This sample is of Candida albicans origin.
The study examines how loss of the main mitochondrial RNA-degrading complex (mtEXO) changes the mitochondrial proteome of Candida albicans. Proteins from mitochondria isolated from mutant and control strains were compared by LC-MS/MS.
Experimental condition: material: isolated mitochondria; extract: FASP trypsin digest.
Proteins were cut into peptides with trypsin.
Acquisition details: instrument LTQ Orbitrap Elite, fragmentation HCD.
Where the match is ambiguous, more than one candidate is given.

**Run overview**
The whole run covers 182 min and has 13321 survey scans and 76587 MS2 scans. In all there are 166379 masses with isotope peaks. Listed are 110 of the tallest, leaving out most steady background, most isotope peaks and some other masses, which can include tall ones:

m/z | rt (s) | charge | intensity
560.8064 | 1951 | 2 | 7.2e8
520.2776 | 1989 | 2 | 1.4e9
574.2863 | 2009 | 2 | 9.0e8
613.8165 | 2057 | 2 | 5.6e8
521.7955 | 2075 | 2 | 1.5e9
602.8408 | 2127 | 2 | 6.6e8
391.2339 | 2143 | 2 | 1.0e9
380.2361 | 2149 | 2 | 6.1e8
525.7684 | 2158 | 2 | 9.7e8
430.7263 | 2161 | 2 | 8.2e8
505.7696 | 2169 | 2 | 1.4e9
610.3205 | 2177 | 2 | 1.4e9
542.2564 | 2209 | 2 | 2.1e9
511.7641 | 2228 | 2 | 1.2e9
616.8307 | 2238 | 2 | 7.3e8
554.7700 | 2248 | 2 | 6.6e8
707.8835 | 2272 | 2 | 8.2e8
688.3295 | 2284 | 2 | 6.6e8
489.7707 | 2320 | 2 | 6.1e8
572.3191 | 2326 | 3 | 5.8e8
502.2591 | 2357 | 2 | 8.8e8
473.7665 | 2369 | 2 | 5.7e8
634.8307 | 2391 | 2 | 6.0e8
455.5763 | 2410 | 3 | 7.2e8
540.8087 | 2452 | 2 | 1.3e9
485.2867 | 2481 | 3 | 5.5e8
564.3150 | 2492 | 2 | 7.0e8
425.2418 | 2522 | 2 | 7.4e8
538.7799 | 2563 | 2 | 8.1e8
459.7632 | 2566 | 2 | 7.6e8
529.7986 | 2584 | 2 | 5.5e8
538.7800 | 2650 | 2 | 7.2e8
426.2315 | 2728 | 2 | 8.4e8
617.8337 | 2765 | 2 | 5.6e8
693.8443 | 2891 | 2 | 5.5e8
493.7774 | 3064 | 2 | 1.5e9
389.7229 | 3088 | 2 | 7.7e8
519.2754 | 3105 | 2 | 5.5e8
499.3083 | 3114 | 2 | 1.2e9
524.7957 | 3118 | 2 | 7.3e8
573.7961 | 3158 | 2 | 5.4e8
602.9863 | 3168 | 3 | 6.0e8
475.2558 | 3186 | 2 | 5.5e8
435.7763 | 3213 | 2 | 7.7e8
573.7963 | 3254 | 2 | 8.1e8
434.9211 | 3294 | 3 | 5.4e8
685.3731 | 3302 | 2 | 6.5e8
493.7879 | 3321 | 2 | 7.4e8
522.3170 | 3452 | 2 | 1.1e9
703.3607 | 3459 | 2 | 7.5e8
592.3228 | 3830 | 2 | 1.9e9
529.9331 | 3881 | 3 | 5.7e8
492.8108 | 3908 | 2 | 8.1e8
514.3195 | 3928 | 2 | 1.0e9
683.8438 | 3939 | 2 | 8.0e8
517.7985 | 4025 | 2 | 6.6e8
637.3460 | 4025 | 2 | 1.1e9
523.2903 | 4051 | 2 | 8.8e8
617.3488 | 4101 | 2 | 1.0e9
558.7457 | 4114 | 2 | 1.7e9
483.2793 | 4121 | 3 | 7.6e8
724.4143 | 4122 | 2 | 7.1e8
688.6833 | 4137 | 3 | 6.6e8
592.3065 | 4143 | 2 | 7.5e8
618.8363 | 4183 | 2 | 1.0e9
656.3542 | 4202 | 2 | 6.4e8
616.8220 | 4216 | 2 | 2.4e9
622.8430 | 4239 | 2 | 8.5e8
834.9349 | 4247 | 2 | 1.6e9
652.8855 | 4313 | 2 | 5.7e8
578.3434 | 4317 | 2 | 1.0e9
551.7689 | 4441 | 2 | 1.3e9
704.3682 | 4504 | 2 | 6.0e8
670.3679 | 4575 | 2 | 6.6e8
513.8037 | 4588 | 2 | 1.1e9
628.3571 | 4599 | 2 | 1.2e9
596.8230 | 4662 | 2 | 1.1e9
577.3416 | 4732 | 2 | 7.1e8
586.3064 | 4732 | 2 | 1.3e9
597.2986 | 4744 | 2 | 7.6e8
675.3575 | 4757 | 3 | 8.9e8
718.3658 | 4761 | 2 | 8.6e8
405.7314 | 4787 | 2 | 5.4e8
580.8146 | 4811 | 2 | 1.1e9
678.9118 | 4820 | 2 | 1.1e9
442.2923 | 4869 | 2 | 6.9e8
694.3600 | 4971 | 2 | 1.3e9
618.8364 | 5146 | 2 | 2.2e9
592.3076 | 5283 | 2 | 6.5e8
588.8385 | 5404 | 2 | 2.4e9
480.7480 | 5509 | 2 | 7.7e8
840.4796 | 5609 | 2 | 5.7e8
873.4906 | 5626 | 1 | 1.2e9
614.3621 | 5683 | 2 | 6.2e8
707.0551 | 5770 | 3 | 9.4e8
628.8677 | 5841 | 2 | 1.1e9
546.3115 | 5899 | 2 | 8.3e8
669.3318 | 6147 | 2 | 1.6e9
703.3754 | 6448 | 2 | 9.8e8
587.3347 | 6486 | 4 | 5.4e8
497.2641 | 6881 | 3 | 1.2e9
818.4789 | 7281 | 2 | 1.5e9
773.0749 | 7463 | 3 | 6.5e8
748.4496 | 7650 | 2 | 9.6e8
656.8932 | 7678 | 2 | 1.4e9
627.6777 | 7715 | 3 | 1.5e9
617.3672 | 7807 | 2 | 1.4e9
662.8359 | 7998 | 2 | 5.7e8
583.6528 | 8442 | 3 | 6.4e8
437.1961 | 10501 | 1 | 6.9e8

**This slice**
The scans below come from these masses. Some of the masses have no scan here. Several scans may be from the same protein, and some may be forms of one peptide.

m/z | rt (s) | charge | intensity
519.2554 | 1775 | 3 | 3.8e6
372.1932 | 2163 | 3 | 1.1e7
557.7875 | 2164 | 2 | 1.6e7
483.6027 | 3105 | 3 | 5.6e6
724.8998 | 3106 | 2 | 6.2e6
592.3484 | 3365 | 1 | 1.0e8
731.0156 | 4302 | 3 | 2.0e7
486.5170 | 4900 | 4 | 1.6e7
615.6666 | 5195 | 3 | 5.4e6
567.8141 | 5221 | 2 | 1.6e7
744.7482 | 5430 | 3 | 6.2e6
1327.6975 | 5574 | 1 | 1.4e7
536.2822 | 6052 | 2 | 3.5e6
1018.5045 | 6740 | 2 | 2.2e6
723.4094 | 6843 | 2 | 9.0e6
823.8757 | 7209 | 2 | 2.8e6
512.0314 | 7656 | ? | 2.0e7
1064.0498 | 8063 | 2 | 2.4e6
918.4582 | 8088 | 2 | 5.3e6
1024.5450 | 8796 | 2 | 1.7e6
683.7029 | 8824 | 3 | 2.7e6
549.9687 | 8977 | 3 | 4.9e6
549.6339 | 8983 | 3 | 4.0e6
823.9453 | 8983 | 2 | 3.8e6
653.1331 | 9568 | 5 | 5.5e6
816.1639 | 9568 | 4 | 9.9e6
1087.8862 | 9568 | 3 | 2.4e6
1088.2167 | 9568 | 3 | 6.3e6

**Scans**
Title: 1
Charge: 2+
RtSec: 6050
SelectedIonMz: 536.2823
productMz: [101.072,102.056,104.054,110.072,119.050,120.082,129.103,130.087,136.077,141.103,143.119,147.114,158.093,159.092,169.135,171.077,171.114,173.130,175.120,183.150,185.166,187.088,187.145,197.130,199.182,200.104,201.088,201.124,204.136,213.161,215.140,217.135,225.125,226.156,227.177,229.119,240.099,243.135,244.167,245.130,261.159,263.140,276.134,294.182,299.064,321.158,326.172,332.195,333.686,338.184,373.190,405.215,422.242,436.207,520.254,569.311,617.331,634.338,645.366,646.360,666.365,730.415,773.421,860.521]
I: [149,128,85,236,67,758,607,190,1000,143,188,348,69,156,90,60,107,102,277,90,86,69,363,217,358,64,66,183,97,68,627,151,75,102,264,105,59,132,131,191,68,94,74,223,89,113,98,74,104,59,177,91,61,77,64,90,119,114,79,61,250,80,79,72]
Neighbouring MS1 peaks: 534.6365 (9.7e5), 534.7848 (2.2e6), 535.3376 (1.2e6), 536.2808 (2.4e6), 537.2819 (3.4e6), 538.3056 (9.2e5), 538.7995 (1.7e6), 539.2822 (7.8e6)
Possible identities:
1. ELYPFQFK | 0.99
Source protein: Uncharacterized protein (CUB1, Q5APB5)
What each peak is: 136.077 imm. Y; 120.082 imm. F; 215.140 a2; 129.103 y1-H2O; 147.114 y1; 666.365 y5; 294.182 y2; 130.087 y1-NH3; 373.190 internal-PFQ; 101.072 imm. Q; 243.135 b2; 102.056 a1; 333.686 y5++; 405.215 y3-NH3; 569.311 y4; 225.125 b2-H2O; 520.254 internal-PFQF; 422.242 y3

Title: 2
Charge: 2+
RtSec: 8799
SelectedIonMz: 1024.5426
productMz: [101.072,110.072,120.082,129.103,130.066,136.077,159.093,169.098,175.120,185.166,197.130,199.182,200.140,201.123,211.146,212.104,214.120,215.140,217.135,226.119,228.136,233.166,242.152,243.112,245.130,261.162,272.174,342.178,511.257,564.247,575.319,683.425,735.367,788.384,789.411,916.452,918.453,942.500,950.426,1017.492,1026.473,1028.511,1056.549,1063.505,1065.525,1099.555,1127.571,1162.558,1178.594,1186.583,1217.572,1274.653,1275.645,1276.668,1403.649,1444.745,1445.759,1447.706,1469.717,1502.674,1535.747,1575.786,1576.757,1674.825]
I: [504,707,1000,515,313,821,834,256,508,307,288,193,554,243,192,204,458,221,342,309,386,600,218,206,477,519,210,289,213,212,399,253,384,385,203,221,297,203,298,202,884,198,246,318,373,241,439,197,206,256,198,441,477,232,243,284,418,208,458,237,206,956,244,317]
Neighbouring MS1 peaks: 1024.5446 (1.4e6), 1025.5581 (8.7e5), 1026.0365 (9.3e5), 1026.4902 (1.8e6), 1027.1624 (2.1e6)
Possible identities:
1. FIITEGLFANSGDIANLPR | 0.90
Source protein: serine C-palmitoyltransferase (CAALFM_CR08640CA, Q5A325)
What each peak is: 120.082 imm. F; 233.166 a2; 261.162 b2; 175.120 y1; 1275.645 y12 M+1; 1274.653 y12; 1127.571 y11; 1445.759 y14 M+1; 1674.825 y16; 1444.745 y14; 683.425 y6; 1056.549 y10; 272.174 y2; 942.500 y9

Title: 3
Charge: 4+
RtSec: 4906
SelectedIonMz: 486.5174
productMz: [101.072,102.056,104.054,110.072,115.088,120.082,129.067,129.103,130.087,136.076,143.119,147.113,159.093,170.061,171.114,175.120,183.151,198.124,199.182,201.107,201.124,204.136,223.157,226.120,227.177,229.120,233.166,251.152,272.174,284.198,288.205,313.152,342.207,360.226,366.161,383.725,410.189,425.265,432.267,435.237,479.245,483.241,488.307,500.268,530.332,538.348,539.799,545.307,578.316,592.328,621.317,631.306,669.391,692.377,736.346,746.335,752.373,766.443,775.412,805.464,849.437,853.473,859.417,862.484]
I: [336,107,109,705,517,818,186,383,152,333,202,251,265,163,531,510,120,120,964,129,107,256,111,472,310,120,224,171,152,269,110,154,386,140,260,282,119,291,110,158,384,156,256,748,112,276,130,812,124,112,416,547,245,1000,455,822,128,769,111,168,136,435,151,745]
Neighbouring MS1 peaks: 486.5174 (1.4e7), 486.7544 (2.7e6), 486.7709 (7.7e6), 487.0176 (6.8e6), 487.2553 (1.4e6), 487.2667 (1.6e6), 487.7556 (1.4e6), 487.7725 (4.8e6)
Possible identities:
1. LPMHIVSSPQSPMIHLR | 0.99
Source protein: serine C-palmitoyltransferase (CAALFM_CR08640CA, Q5A325)
What each peak is: 766.443 y6; 110.072 imm. H; 175.120 y1; 853.473 y7; 479.245 b4; 101.072 imm. Q; 425.265 y3; 383.725 y6++; 538.348 y4; 366.161 internal-PMH; 669.391 y5; 313.152 internal-SPQ; 539.799 y9++; 578.316 y15+++; 183.151 a2; 592.328 b5; 288.205 y2; 104.054 imm. M
Likely also present: LLDMPPMR, charge 2, m/z 486.76; its peaks: 227.177 b2; 500.268 y4; 631.306 y5; 746.335 y6; 859.417 y7

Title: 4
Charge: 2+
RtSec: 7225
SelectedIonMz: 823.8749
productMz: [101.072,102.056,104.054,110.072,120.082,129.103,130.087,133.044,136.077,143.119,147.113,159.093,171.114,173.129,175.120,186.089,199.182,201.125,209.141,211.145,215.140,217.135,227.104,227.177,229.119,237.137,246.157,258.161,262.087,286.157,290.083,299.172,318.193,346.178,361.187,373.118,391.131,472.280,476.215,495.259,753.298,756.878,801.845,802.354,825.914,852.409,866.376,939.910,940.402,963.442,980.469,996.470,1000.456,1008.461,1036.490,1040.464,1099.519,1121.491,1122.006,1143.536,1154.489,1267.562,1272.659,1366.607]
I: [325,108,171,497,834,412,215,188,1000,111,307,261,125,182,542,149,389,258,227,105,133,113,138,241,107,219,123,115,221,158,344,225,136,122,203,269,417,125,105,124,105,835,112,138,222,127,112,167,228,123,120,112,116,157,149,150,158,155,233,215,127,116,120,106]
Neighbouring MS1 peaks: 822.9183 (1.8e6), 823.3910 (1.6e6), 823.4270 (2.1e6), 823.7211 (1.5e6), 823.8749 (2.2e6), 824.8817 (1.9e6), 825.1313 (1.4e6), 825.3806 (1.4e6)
Possible identities:
1. C(+57.02)ETLYQDLESNFK | 0.99
Source protein: Uncharacterized protein (CUB1, Q5APB5)
What each peak is: 136.077 imm. Y; 120.082 imm. F; 391.131 b3; 129.103 y1-H2O; 290.083 b2; 101.072 imm. Q; 147.113 y1; 373.118 b3-H2O; 262.087 a2; 130.087 y1-NH3; 1143.536 y9; 133.044 a1; 852.409 y7; 495.259 y4; 963.442 y8-NH3; 980.469 y8; 102.056 imm. E

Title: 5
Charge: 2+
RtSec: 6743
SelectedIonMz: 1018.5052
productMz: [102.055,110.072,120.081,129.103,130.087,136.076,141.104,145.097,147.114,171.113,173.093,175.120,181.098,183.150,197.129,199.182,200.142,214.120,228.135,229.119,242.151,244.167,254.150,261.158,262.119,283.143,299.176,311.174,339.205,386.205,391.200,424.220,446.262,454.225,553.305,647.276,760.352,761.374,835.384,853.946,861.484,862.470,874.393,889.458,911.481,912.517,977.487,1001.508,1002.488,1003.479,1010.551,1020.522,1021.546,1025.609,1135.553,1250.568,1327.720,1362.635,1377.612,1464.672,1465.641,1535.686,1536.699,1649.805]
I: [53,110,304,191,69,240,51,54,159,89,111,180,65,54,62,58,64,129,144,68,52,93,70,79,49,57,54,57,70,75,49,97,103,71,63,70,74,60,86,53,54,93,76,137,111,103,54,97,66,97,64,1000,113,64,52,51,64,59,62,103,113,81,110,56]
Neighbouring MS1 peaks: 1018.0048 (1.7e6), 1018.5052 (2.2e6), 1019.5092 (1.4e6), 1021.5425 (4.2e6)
Possible identities:
1. TAVNLASQDFLNLNENDR at M+2 | 0.45
2. TAVNLASQDFLN(+0.98)LNENDR at M+1 | 0.45
Source protein: serine C-palmitoyltransferase (CAALFM_CR08640CA, Q5A325)
What each peak is (best match): 120.081 imm. F; 175.120 y1; 173.093 b2; 1536.699 y13 M+1; 1464.672 y12; 244.167 a3; 1535.686 y13; 874.393 y7; 386.205 b4; 760.352 y6; 647.276 y5; 254.150 b3-H2O; 553.305 b6-NH3; 145.097 a2; 102.055 imm. E

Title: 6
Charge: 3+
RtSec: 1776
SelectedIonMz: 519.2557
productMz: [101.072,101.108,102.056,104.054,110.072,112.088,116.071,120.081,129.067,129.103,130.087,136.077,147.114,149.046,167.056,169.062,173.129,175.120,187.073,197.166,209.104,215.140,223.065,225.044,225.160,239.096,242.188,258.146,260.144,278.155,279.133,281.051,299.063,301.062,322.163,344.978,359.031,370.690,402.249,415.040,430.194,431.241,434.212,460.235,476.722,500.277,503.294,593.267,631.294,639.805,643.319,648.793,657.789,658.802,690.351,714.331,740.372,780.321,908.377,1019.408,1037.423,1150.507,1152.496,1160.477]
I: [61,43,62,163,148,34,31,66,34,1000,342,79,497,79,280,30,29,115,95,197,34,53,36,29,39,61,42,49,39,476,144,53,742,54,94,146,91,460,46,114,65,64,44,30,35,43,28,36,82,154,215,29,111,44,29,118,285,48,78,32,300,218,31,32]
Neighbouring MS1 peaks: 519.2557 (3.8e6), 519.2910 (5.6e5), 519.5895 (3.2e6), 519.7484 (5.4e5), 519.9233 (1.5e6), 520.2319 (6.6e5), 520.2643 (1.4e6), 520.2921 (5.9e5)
Possible identities:
1. KIEQYRDETDMK | 0.90
Source protein: Uncharacterized protein (CUB1, Q5APB5)
What each peak is: 129.103 y1-H2O; 147.114 y1; 278.155 y2; 130.087 y1-NH3; 104.054 imm. M; 639.805 b10++; 714.331 y11++; 657.789 y10++; 631.294 b10-NH3++; 136.077 imm. Y; 102.056 imm. E; 101.072 imm. Q; 101.108 a1; 242.188 b2; 260.144 y2-H2O; 225.160 b2-NH3; 593.267 y9++; 112.088 imm. R-NH3

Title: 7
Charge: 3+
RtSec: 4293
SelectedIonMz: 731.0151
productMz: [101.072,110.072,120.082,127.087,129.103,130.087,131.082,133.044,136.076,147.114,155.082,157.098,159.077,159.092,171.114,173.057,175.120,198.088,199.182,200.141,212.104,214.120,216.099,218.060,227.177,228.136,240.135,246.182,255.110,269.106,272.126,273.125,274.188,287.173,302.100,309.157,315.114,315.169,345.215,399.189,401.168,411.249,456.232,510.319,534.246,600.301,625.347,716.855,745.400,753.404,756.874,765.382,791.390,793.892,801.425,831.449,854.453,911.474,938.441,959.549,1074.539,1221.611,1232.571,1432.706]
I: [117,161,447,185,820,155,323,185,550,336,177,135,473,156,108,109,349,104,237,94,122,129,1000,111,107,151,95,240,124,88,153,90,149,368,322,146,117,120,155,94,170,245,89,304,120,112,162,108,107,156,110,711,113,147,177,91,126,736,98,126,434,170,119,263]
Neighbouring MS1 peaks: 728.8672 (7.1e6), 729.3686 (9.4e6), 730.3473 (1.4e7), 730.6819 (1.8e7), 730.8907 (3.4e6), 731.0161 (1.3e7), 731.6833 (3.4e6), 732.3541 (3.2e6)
Possible identities:
1. SAGVGAC(+57.02)GPPNFYGTQDVHVR at M+2 | 0.99
Source protein: serine C-palmitoyltransferase (CAALFM_CR08640CA, Q5A325)
What each peak is: 216.099 b3; 129.103 internal-GV-CO; 911.474 y8; 765.382 y13++; 136.076 imm. Y; 159.077 b2; 120.082 imm. F; 1074.539 y9; 287.173 a4; 175.120 y1; 131.082 a2; 510.319 y4; 1432.706 y12; 411.249 y3; 127.087 internal-GP-CO; 133.044 imm. C(cam); 155.082 internal-GP; 1221.611 y10; 625.347 y5; 110.072 imm. H; 753.404 y6; 228.136 internal-AGV; 274.188 y2; 793.892 y14++; 309.157 internal-PPN; 157.098 internal-GV; 214.120 internal-GVG; 854.453 y7; 212.104 internal-PN; 315.169 b4; 315.114 internal-C(+57.02)GP; 101.072 imm. Q; 218.060 internal-C(+57.02)G; 756.874 y13-NH3++; 716.855 y12++; 198.088 b3-H2O

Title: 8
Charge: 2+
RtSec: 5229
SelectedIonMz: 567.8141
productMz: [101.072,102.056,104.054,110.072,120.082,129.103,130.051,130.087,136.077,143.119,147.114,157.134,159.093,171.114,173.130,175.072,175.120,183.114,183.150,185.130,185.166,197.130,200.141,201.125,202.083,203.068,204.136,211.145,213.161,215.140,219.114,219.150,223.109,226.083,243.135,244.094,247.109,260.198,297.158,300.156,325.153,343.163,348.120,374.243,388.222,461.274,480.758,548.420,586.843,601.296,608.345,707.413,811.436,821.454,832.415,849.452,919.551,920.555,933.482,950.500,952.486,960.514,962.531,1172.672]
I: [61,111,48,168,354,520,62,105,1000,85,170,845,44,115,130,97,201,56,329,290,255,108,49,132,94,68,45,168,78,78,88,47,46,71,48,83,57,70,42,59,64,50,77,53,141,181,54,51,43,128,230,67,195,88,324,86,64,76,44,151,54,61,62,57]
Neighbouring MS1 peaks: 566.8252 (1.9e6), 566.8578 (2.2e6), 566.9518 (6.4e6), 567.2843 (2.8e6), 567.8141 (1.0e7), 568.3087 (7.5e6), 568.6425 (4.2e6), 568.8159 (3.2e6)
Possible identities:
1. AIENVFSNIK | 0.99
Source protein: serine C-palmitoyltransferase (CAALFM_CR08640CA, Q5A325)
What each peak is: 157.134 a2; 129.103 y1-H2O; 120.082 imm. F; 185.130 b2; 608.345 y5; 461.274 y4; 147.114 y1; 950.500 y8; 102.056 imm. E; 130.087 y1-NH3; 821.454 y7; 260.198 y2; 707.413 y6; 325.153 internal-ENV-H2O; 374.243 y3; 343.163 internal-ENV; 933.482 y8-NH3

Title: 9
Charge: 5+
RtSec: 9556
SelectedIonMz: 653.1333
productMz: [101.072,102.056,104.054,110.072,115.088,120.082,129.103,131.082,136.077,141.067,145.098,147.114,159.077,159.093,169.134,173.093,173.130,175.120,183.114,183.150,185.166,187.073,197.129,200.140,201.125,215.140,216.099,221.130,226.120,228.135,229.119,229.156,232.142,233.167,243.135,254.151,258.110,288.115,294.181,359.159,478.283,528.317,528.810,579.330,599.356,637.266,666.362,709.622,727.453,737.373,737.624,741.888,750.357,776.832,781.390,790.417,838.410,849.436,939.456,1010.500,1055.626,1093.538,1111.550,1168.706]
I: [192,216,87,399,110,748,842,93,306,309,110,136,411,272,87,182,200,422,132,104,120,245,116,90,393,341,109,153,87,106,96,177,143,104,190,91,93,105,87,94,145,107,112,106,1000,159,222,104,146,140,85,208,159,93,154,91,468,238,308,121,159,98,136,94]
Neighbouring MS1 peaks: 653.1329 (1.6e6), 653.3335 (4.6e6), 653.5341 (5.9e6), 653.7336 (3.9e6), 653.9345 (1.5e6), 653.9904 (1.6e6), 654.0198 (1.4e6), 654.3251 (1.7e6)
Possible identities:
1. ADIEWYDHNDVDHLEQILSQLKPVLDR | 0.90
Source protein: serine C-palmitoyltransferase (CAALFM_CR08640CA, Q5A325)
What each peak is: 599.356 y5; 175.120 y1; 159.077 a2; 110.072 imm. H; 136.077 imm. Y; 159.093 imm. W; 187.073 b2; 102.056 imm. E; 101.072 imm. Q; 1055.626 y9; 727.453 y6; 528.317 y9++; 1168.706 y10
Likely also present: TGEAFMIVTATGDSTFVGR, charge 3, m/z 653.99; its peaks: 232.142 y2; 359.159 b4; 478.283 y4; 579.330 y5; 637.266 b6; 666.362 y6; 750.357 b7; 781.390 y7; 838.410 y8; 939.456 y9; 1010.500 y10; 1111.550 y11

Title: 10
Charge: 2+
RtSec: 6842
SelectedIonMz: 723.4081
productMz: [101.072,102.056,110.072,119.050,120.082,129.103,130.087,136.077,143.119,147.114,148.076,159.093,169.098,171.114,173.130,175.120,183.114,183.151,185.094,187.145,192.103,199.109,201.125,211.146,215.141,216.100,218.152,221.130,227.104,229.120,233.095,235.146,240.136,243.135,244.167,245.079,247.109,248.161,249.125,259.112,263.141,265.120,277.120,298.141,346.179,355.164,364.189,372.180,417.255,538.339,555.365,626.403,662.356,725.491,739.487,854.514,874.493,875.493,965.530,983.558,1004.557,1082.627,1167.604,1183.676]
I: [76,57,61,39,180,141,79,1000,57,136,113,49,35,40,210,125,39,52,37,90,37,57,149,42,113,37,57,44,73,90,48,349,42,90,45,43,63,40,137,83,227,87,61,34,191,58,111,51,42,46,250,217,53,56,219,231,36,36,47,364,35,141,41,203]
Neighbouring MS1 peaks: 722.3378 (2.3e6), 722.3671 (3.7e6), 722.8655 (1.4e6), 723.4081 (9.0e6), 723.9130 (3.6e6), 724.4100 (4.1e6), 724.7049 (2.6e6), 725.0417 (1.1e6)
Possible identities:
1. VYTVEDLAPIGIR | 0.99
Source protein: Uncharacterized protein (CUB1, Q5APB5)
What each peak is: 136.077 imm. Y; 983.558 y9; 235.146 a2; 555.365 y5; 854.514 y8; 263.141 b2; 739.487 y7; 626.403 y6; 173.130 internal-TV-CO; 1183.676 y11; 346.179 b3-H2O; 201.125 internal-TV; 1082.627 y10; 175.120 y1; 364.189 b3; 229.120 internal-VE; 265.120 internal-YT; 247.109 internal-YT-H2O; 143.119 internal-IG-CO; 102.056 imm. E; 183.151 internal-PI-CO; 538.339 y5-NH3; 245.079 internal-ED; 211.146 internal-PI; 171.114 internal-IG; 183.114 internal-TV-H2O; 169.098 internal-AP

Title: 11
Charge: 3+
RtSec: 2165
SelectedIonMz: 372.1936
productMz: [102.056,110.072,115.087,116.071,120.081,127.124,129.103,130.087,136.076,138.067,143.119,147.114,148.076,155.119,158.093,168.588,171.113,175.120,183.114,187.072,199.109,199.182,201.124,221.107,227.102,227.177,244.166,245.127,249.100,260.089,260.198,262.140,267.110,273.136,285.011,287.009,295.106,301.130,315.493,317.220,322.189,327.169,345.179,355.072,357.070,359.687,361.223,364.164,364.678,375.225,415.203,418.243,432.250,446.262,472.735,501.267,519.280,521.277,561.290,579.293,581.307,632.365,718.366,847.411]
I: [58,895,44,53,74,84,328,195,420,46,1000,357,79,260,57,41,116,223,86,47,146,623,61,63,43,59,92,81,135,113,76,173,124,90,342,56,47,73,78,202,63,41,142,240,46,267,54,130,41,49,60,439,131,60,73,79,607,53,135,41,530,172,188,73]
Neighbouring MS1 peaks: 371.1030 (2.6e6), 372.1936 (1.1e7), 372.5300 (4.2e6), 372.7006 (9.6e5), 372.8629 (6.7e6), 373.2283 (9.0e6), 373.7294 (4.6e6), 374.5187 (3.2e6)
Possible identities:
1. GLPEHYGVSR | 0.99
Source protein: serine C-palmitoyltransferase (CAALFM_CR08640CA, Q5A325)
What each peak is: 143.119 a2; 110.072 imm. H; 581.307 y5; 418.243 y4; 136.076 imm. Y; 359.687 y6++; 175.120 y1; 718.366 y6; 199.109 internal-PE-CO; 249.100 internal-EH-H2O; 364.164 internal-PEH; 267.110 internal-EH; 171.113 b2; 273.136 internal-HY-CO; 245.127 y2-NH3; 315.493 y8+++; 301.130 internal-HY; 847.411 y7; 472.735 y8++; 415.203 y7-H2O++; 102.056 imm. E; 158.093 y1-NH3; 361.223 y3; 227.102 internal-PE

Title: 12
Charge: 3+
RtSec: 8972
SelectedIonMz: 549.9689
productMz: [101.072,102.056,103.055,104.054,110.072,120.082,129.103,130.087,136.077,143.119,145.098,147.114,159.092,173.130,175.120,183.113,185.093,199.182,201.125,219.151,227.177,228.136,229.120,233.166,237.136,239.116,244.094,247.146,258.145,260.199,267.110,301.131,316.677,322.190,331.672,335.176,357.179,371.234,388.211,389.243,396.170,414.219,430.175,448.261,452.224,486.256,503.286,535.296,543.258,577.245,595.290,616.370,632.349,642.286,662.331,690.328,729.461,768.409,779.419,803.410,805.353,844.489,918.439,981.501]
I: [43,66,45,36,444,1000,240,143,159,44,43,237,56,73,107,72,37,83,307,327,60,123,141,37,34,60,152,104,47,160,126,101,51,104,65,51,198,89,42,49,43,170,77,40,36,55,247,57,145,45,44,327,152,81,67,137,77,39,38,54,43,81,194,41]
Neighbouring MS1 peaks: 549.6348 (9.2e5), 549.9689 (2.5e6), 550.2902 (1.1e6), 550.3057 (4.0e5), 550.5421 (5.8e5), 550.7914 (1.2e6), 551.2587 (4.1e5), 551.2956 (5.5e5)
Possible identities:
1. IYHEFLDILNELK at M+1 | 0.99
Source protein: Uncharacterized protein (CUB1, Q5APB5)
What each peak is: 120.082 imm. F; 110.072 imm. H; 616.370 y5; 201.125 internal-LD-CO; 503.286 y4; 129.103 y1-H2O; 147.114 y1; 357.179 internal-LNE; 918.439 b7; 414.219 b3; 260.199 y2; 136.077 imm. Y; 244.094 internal-NE; 543.258 b4; 130.087 y1-NH3; 229.120 internal-LD; 690.328 b5; 267.110 internal-HE; 228.136 internal-LN; 301.131 internal-YH; 371.234 y3-H2O; 199.182 internal-IL-CO; 844.489 y7; 430.175 internal-YHE; 729.461 y6; 662.331 a5; 102.056 imm. E; 227.177 internal-IL; 239.116 internal-HE-CO; 486.256 y4-NH3; 803.410 b6; 389.243 y3; 577.245 internal-YHEF

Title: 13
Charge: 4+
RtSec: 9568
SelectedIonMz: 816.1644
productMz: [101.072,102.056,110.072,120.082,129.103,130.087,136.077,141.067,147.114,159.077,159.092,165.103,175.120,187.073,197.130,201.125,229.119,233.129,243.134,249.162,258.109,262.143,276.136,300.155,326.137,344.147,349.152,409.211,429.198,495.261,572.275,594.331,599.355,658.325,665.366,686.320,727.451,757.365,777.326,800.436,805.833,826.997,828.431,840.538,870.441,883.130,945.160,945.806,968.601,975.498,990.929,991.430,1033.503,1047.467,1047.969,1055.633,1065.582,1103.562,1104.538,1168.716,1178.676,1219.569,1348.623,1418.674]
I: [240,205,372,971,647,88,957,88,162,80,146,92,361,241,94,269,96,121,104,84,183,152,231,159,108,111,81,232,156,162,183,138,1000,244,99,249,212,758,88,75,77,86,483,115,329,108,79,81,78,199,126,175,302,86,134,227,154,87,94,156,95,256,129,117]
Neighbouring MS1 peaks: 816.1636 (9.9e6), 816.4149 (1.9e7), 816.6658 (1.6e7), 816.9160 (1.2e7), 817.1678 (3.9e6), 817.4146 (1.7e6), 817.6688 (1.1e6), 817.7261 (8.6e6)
Same neutral mass as scan 9, at another charge and at about the same time. Shared peaks include scan 9's b2, y1, y5, y6, y9 and y10.
Possible identities:
1. ADIEWYDHNDVDHLEQILSQLKPVLDR | 0.99
Source protein: serine C-palmitoyltransferase (CAALFM_CR08640CA, Q5A325)
What each peak is: 599.355 y5; 136.077 imm. Y; 110.072 imm. H; 175.120 y1; 187.073 b2; 101.072 imm. Q; 1055.633 y9; 727.451 y6; 102.056 imm. E; 991.430 b16++ M+1; 300.155 b3; 429.198 b4; 1168.716 y10; 159.092 imm. W; 1047.969 b17++ M+1; 990.929 b16++; 840.538 y7; 883.130 y22+++; 1047.467 b17++; 159.077 a2; 945.160 y23+++; 968.601 y8; 805.833 b13++

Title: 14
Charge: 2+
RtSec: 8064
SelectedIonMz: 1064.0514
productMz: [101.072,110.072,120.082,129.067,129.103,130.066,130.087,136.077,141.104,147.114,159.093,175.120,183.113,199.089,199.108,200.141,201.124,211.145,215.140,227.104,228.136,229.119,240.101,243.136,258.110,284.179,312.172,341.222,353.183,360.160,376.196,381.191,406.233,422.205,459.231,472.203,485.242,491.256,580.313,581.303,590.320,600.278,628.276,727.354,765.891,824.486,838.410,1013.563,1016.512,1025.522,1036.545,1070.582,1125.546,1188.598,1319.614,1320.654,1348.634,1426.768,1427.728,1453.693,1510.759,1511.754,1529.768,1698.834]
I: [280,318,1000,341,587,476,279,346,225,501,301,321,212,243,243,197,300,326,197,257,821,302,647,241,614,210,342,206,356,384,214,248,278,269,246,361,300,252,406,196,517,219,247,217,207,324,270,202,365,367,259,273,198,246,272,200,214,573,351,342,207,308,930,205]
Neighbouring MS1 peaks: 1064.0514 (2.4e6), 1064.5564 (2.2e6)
Possible identities:
1. EQLNLPLMYGNSTFITTGK | 0.90
Source protein: serine C-palmitoyltransferase (CAALFM_CR08640CA, Q5A325)
What each peak is: 120.082 imm. F; 1529.768 y14; 240.101 b2-H2O; 258.110 b2; 129.103 y1-H2O; 147.114 y1; 580.313 b5-H2O; 1025.522 y10; 353.183 b3-H2O; 136.077 imm. Y; 1511.754 y14-H2O; 485.242 b4; 101.072 imm. Q; 130.087 y1-NH3; 406.233 y4; 1319.614 y12; 1188.598 y11; 341.222 internal-LNL; 581.303 b5-NH3

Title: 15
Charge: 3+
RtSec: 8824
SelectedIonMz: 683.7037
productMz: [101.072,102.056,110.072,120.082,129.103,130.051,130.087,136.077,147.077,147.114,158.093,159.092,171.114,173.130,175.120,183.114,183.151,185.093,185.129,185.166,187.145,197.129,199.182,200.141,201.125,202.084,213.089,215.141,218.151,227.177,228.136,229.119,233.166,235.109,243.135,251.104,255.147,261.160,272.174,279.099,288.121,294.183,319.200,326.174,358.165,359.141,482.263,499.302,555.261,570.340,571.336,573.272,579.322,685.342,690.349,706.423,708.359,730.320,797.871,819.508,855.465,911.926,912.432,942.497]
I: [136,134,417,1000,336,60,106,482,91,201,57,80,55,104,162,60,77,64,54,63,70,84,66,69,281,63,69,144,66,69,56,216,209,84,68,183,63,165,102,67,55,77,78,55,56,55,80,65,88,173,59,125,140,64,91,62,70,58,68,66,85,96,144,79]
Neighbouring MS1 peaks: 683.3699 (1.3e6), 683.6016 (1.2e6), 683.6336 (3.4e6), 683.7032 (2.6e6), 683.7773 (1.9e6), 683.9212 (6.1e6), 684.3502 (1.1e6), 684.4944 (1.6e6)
Possible identities:
1. FIITEGLFANSGDIANLPR at M+1 | 0.90
Source protein: serine C-palmitoyltransferase (CAALFM_CR08640CA, Q5A325)
What each peak is: 120.082 imm. F; 233.166 a2; 570.340 y5; 261.160 b2; 175.120 y1; 102.056 imm. E; 272.174 y2; 855.465 y8; 482.263 y4-NH3; 942.497 y9; 499.302 y4; 255.147 y2-NH3; 158.093 y1-NH3; 288.121 internal-TEG

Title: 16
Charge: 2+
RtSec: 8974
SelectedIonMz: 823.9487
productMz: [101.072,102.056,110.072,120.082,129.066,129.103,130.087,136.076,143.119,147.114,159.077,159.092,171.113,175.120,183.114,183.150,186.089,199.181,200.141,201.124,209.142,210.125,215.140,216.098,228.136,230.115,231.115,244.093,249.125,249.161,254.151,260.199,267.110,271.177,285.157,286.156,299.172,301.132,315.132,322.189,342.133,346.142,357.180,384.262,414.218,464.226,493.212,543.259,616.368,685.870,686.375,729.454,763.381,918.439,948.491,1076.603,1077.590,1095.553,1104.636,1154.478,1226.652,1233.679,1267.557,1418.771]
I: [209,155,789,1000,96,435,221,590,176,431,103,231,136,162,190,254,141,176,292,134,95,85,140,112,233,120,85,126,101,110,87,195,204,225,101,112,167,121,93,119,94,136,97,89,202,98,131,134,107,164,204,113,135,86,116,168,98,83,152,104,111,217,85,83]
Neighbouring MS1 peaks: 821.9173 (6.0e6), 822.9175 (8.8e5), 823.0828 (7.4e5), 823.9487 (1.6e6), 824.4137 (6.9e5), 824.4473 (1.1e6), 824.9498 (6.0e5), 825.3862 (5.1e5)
Possible identities:
1. IYHEFLDILNELK | 0.99
Source protein: Uncharacterized protein (CUB1, Q5APB5)
What each peak is: 120.082 imm. F; 110.072 imm. H; 136.076 imm. Y; 129.103 y1-H2O; 147.114 y1; 130.087 y1-NH3; 1233.679 y10; 686.375 y11++ M+1; 414.218 b3; 260.199 y2; 685.870 y11++; 102.056 imm. E; 1104.636 y9; 543.259 b4; 729.454 y6; 249.161 a2; 616.368 y5; 357.180 internal-LNE; 918.439 b7

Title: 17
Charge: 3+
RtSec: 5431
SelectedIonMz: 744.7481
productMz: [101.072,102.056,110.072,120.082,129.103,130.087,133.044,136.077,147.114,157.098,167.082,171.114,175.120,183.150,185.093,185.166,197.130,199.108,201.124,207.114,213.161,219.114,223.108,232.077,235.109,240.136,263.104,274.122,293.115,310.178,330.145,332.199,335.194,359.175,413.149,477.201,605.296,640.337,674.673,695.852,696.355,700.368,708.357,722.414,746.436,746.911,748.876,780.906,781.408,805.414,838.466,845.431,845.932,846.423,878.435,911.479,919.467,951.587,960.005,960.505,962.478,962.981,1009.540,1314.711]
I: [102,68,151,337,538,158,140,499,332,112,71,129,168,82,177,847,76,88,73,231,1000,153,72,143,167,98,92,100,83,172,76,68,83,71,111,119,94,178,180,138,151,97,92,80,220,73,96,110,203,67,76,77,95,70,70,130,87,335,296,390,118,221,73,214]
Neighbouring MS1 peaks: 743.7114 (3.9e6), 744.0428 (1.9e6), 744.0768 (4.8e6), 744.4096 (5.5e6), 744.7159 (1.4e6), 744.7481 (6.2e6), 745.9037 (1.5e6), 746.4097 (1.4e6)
Possible identities:
1. VIVPSYEKPIHESLSQIYK at M+2 | 0.90
Source protein: Uncharacterized protein (CUB1, Q5APB5)
What each peak is: 213.161 b2; 185.166 a2; 129.103 y1-H2O; 136.077 imm. Y; 960.505 y16++ M+1; 147.114 y1; 960.005 y16++; 1314.711 y11; 640.337 y16+++; 310.178 y2; 130.087 y1-NH3; 110.072 imm. H; 911.479 y15++; 477.201 internal-PSYE; 101.072 imm. Q; 605.296 internal-PSYEK; 838.466 y7; 1009.540 y17++; 102.056 imm. E

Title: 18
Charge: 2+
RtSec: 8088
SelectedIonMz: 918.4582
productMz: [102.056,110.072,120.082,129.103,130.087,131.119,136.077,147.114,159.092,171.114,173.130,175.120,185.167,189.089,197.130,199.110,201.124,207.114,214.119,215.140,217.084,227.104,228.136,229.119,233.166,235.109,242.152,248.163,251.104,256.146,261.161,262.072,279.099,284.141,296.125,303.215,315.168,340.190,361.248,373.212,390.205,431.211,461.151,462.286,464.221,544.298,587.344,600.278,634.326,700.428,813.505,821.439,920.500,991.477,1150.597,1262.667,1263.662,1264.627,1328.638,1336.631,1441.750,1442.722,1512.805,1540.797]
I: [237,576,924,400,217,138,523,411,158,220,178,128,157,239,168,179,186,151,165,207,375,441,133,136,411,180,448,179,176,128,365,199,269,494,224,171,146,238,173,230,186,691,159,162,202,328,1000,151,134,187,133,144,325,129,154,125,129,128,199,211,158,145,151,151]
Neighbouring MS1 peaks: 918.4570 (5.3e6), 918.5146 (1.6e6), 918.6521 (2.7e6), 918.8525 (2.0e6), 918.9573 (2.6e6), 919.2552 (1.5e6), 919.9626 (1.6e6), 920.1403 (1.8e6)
Possible identities:
1. SEEDLLQLRDELVNY | 0.90
Source protein: serine C-palmitoyltransferase (CAALFM_CR08640CA, Q5A325)
What each peak is: 136.077 imm. Y; 217.084 b2; 279.099 y2-NH3; 189.089 a2; 102.056 imm. E; 296.125 y2; 1328.638 b11; 461.151 b4; 1540.797 b13; 1512.805 a13; 1263.662 y10 M+1; 1262.667 y10

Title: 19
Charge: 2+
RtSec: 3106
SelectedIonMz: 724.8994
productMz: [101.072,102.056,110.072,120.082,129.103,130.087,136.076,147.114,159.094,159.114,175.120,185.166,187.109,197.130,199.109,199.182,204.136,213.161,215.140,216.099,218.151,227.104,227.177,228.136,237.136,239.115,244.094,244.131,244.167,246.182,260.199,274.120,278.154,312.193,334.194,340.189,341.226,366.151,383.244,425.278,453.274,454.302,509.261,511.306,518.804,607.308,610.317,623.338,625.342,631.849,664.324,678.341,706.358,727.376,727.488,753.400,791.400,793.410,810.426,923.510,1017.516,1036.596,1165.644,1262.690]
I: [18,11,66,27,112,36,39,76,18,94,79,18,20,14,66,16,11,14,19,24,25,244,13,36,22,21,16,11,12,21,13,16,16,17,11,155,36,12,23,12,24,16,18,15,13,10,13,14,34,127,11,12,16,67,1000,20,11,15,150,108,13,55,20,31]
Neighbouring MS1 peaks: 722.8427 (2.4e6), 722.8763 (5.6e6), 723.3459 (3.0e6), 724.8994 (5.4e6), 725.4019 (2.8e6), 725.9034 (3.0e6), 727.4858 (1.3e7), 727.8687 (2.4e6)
Possible identities:
1. SVPEIIGQNGAHVK | 0.99
Source protein: serine C-palmitoyltransferase (CAALFM_CR08640CA, Q5A325)
What each peak is: 340.189 internal-PEI; 810.426 y8; 631.849 y12++; 129.103 y1-H2O; 923.510 y9; 159.114 a2; 147.114 y1; 110.072 imm. H; 1036.596 y10; 130.087 y1-NH3; 625.342 y6; 1262.690 y12; 453.274 internal-PEII; 383.244 y3; 246.182 y2; 187.109 b2; 1165.644 y11; 753.400 y7; 101.072 imm. Q; 511.306 y5; 623.338 y12-NH3++; 518.804 y10++; 102.056 imm. E

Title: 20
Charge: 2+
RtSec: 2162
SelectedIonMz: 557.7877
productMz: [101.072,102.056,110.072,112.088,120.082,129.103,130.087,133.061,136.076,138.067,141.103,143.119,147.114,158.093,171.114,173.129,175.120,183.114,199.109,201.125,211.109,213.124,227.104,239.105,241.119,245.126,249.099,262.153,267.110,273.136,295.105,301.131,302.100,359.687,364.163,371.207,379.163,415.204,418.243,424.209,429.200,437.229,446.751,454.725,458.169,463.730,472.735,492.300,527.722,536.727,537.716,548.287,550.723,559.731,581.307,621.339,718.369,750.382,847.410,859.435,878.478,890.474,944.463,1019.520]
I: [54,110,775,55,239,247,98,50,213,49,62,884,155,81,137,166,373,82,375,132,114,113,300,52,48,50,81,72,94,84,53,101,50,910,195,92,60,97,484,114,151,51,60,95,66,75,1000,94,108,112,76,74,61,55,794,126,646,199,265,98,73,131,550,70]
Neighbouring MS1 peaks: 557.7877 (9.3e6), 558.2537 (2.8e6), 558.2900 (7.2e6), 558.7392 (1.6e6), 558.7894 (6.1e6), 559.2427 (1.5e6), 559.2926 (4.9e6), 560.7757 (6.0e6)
Same neutral mass as scan 11, at another charge and at about the same time. The peaks in common include scan 11's b2, y1, y4, y5, y6, y6++, y7 and y8++.
Possible identities:
1. GLPEHYGVSR | 0.99
Source protein: serine C-palmitoyltransferase (CAALFM_CR08640CA, Q5A325)
What each peak is: 472.735 y8++; 359.687 y6++; 143.119 a2; 581.307 y5; 110.072 imm. H; 718.369 y6; 944.463 y8; 418.243 y4; 199.109 internal-PE-CO; 175.120 y1; 227.104 internal-PE; 847.410 y7; 136.076 imm. Y; 364.163 internal-PEH; 171.114 b2; 424.209 y7++; 102.056 imm. E; 301.131 internal-HY; 415.204 y7-H2O++; 267.110 internal-EH; 273.136 internal-HY-CO; 249.099 internal-EH-H2O; 158.093 y1-NH3; 463.730 y8-H2O++; 262.153 y2; 112.088 imm. R-NH3; 245.126 y2-NH3

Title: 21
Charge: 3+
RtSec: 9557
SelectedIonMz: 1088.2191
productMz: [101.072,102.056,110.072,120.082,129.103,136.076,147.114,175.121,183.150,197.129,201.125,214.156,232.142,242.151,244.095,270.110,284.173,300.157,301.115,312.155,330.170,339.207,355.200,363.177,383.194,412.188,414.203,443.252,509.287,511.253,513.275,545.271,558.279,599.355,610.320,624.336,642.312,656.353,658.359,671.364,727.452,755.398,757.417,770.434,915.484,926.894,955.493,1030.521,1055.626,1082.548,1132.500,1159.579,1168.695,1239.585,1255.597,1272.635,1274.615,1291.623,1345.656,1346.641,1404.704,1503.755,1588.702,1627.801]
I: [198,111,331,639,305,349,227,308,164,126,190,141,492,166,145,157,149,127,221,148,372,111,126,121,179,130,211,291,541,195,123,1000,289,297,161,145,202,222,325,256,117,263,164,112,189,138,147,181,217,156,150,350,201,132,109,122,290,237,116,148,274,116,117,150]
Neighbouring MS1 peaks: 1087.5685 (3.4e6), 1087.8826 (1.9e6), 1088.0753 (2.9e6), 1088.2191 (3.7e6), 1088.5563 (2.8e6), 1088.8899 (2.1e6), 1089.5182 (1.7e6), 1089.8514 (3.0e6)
Possible identities:
1. ADIEWYDHNDVDHLEQILSQLKPVLDR at M+1 | 0.90
Source protein: serine C-palmitoyltransferase (CAALFM_CR08640CA, Q5A325)
What each peak is: 136.076 imm. Y; 110.072 imm. H; 175.121 y1; 599.355 y5; 1055.626 y9; 1168.695 y10; 101.072 imm. Q; 926.894 b15++; 300.157 b3; 727.452 y6; 102.056 imm. E

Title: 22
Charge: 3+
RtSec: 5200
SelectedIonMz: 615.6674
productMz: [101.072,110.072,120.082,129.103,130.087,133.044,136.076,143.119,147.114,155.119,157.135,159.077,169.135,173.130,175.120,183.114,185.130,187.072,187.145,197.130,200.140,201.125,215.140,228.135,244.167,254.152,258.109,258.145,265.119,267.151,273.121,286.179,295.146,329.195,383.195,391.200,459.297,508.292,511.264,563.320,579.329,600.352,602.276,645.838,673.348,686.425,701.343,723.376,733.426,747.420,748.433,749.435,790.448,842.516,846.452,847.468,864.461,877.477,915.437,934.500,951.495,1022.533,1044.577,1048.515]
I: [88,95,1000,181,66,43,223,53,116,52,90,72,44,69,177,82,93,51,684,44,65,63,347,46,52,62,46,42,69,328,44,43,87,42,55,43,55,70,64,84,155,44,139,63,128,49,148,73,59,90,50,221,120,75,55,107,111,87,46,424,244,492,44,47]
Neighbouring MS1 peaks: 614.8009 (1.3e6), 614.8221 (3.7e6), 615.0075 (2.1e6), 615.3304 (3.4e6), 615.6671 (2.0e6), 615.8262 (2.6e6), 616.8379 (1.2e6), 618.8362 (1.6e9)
Possible identities:
1. RGDLC(+57.02)VVDSGVNIALQK at M+1 | 0.90
Source protein: serine C-palmitoyltransferase (CAALFM_CR08640CA, Q5A325)
What each peak is: 129.103 y1-H2O; 701.343 b6; 602.276 b5; 673.348 a6; 147.114 y1; 101.072 imm. Q; 563.320 y11-H2O++; 842.516 y8; 130.087 y1-NH3; 459.297 y4; 686.425 y6; 915.437 b8; 1044.577 y10; 133.044 imm. C(cam); 258.145 y2-NH3

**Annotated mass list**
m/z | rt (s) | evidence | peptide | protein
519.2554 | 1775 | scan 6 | KIEQYRDETDMK | CUB1
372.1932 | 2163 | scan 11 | GLPEHYGVSR | serine C-palmitoyltransferase (Q5A325)
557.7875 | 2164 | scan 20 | GLPEHYGVSR | serine C-palmitoyltransferase (Q5A325)
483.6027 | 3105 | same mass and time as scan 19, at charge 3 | SVPEIIGQNGAHVK | serine C-palmitoyltransferase (Q5A325)
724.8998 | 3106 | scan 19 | SVPEIIGQNGAHVK | serine C-palmitoyltransferase (Q5A325)
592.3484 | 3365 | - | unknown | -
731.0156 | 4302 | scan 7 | SAGVGAC(+57.02)GPPNFYGTQDVHVR at M+2 | serine C-palmitoyltransferase (Q5A325)
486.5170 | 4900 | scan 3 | LPMHIVSSPQSPMIHLR | serine C-palmitoyltransferase (Q5A325)
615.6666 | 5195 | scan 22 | RGDLC(+57.02)VVDSGVNIALQK at M+1 | serine C-palmitoyltransferase (Q5A325)
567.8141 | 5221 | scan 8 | AIENVFSNIK | serine C-palmitoyltransferase (Q5A325)
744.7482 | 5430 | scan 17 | VIVPSYEKPIHESLSQIYK at M+2 | CUB1
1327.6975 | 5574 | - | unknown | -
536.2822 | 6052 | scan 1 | ELYPFQFK | CUB1
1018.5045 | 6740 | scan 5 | TAVNLASQDFLNLNENDR at M+2 (uncertain) | serine C-palmitoyltransferase (Q5A325)
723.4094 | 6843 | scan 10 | VYTVEDLAPIGIR | CUB1
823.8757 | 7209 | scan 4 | C(+57.02)ETLYQDLESNFK | CUB1
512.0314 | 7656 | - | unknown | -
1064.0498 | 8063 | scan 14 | EQLNLPLMYGNSTFITTGK | serine C-palmitoyltransferase (Q5A325)
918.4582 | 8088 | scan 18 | SEEDLLQLRDELVNY | serine C-palmitoyltransferase (Q5A325)
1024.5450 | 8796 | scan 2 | FIITEGLFANSGDIANLPR | serine C-palmitoyltransferase (Q5A325)
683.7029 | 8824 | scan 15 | FIITEGLFANSGDIANLPR at M+1 | serine C-palmitoyltransferase (Q5A325)
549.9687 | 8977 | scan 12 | IYHEFLDILNELK at M+1 | CUB1
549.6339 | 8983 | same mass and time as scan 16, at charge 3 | IYHEFLDILNELK | CUB1
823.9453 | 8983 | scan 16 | IYHEFLDILNELK | CUB1
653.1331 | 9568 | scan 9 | ADIEWYDHNDVDHLEQILSQLKPVLDR | serine C-palmitoyltransferase (Q5A325)
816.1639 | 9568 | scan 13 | ADIEWYDHNDVDHLEQILSQLKPVLDR | serine C-palmitoyltransferase (Q5A325)
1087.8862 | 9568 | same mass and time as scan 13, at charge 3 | ADIEWYDHNDVDHLEQILSQLKPVLDR | serine C-palmitoyltransferase (Q5A325)
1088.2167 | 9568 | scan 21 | ADIEWYDHNDVDHLEQILSQLKPVLDR at M+1 | serine C-palmitoyltransferase (Q5A325)

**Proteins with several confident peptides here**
- Scans 1, 4, 6, 10, 12, 16 and 17: 6 peptides of Uncharacterized protein (CUB1, Q5APB5). These scans cover residues 44-62, 83-95, 160-172, 218-230, 287-298 and 481-488 of its 616 residues.
- Scans 2, 3, 5, 7, 8, 9, 11, 13, 14, 15, 18, 19, 20, 21 and 22: 11 peptides of serine C-palmitoyltransferase (CAALFM_CR08640CA, Q5A325). These scans cover residues 137-150, 155-172, 183-203, 237-253, 260-286, 294-312, 341-350, 446-462, 469-487 and 563-587 of its 587 residues.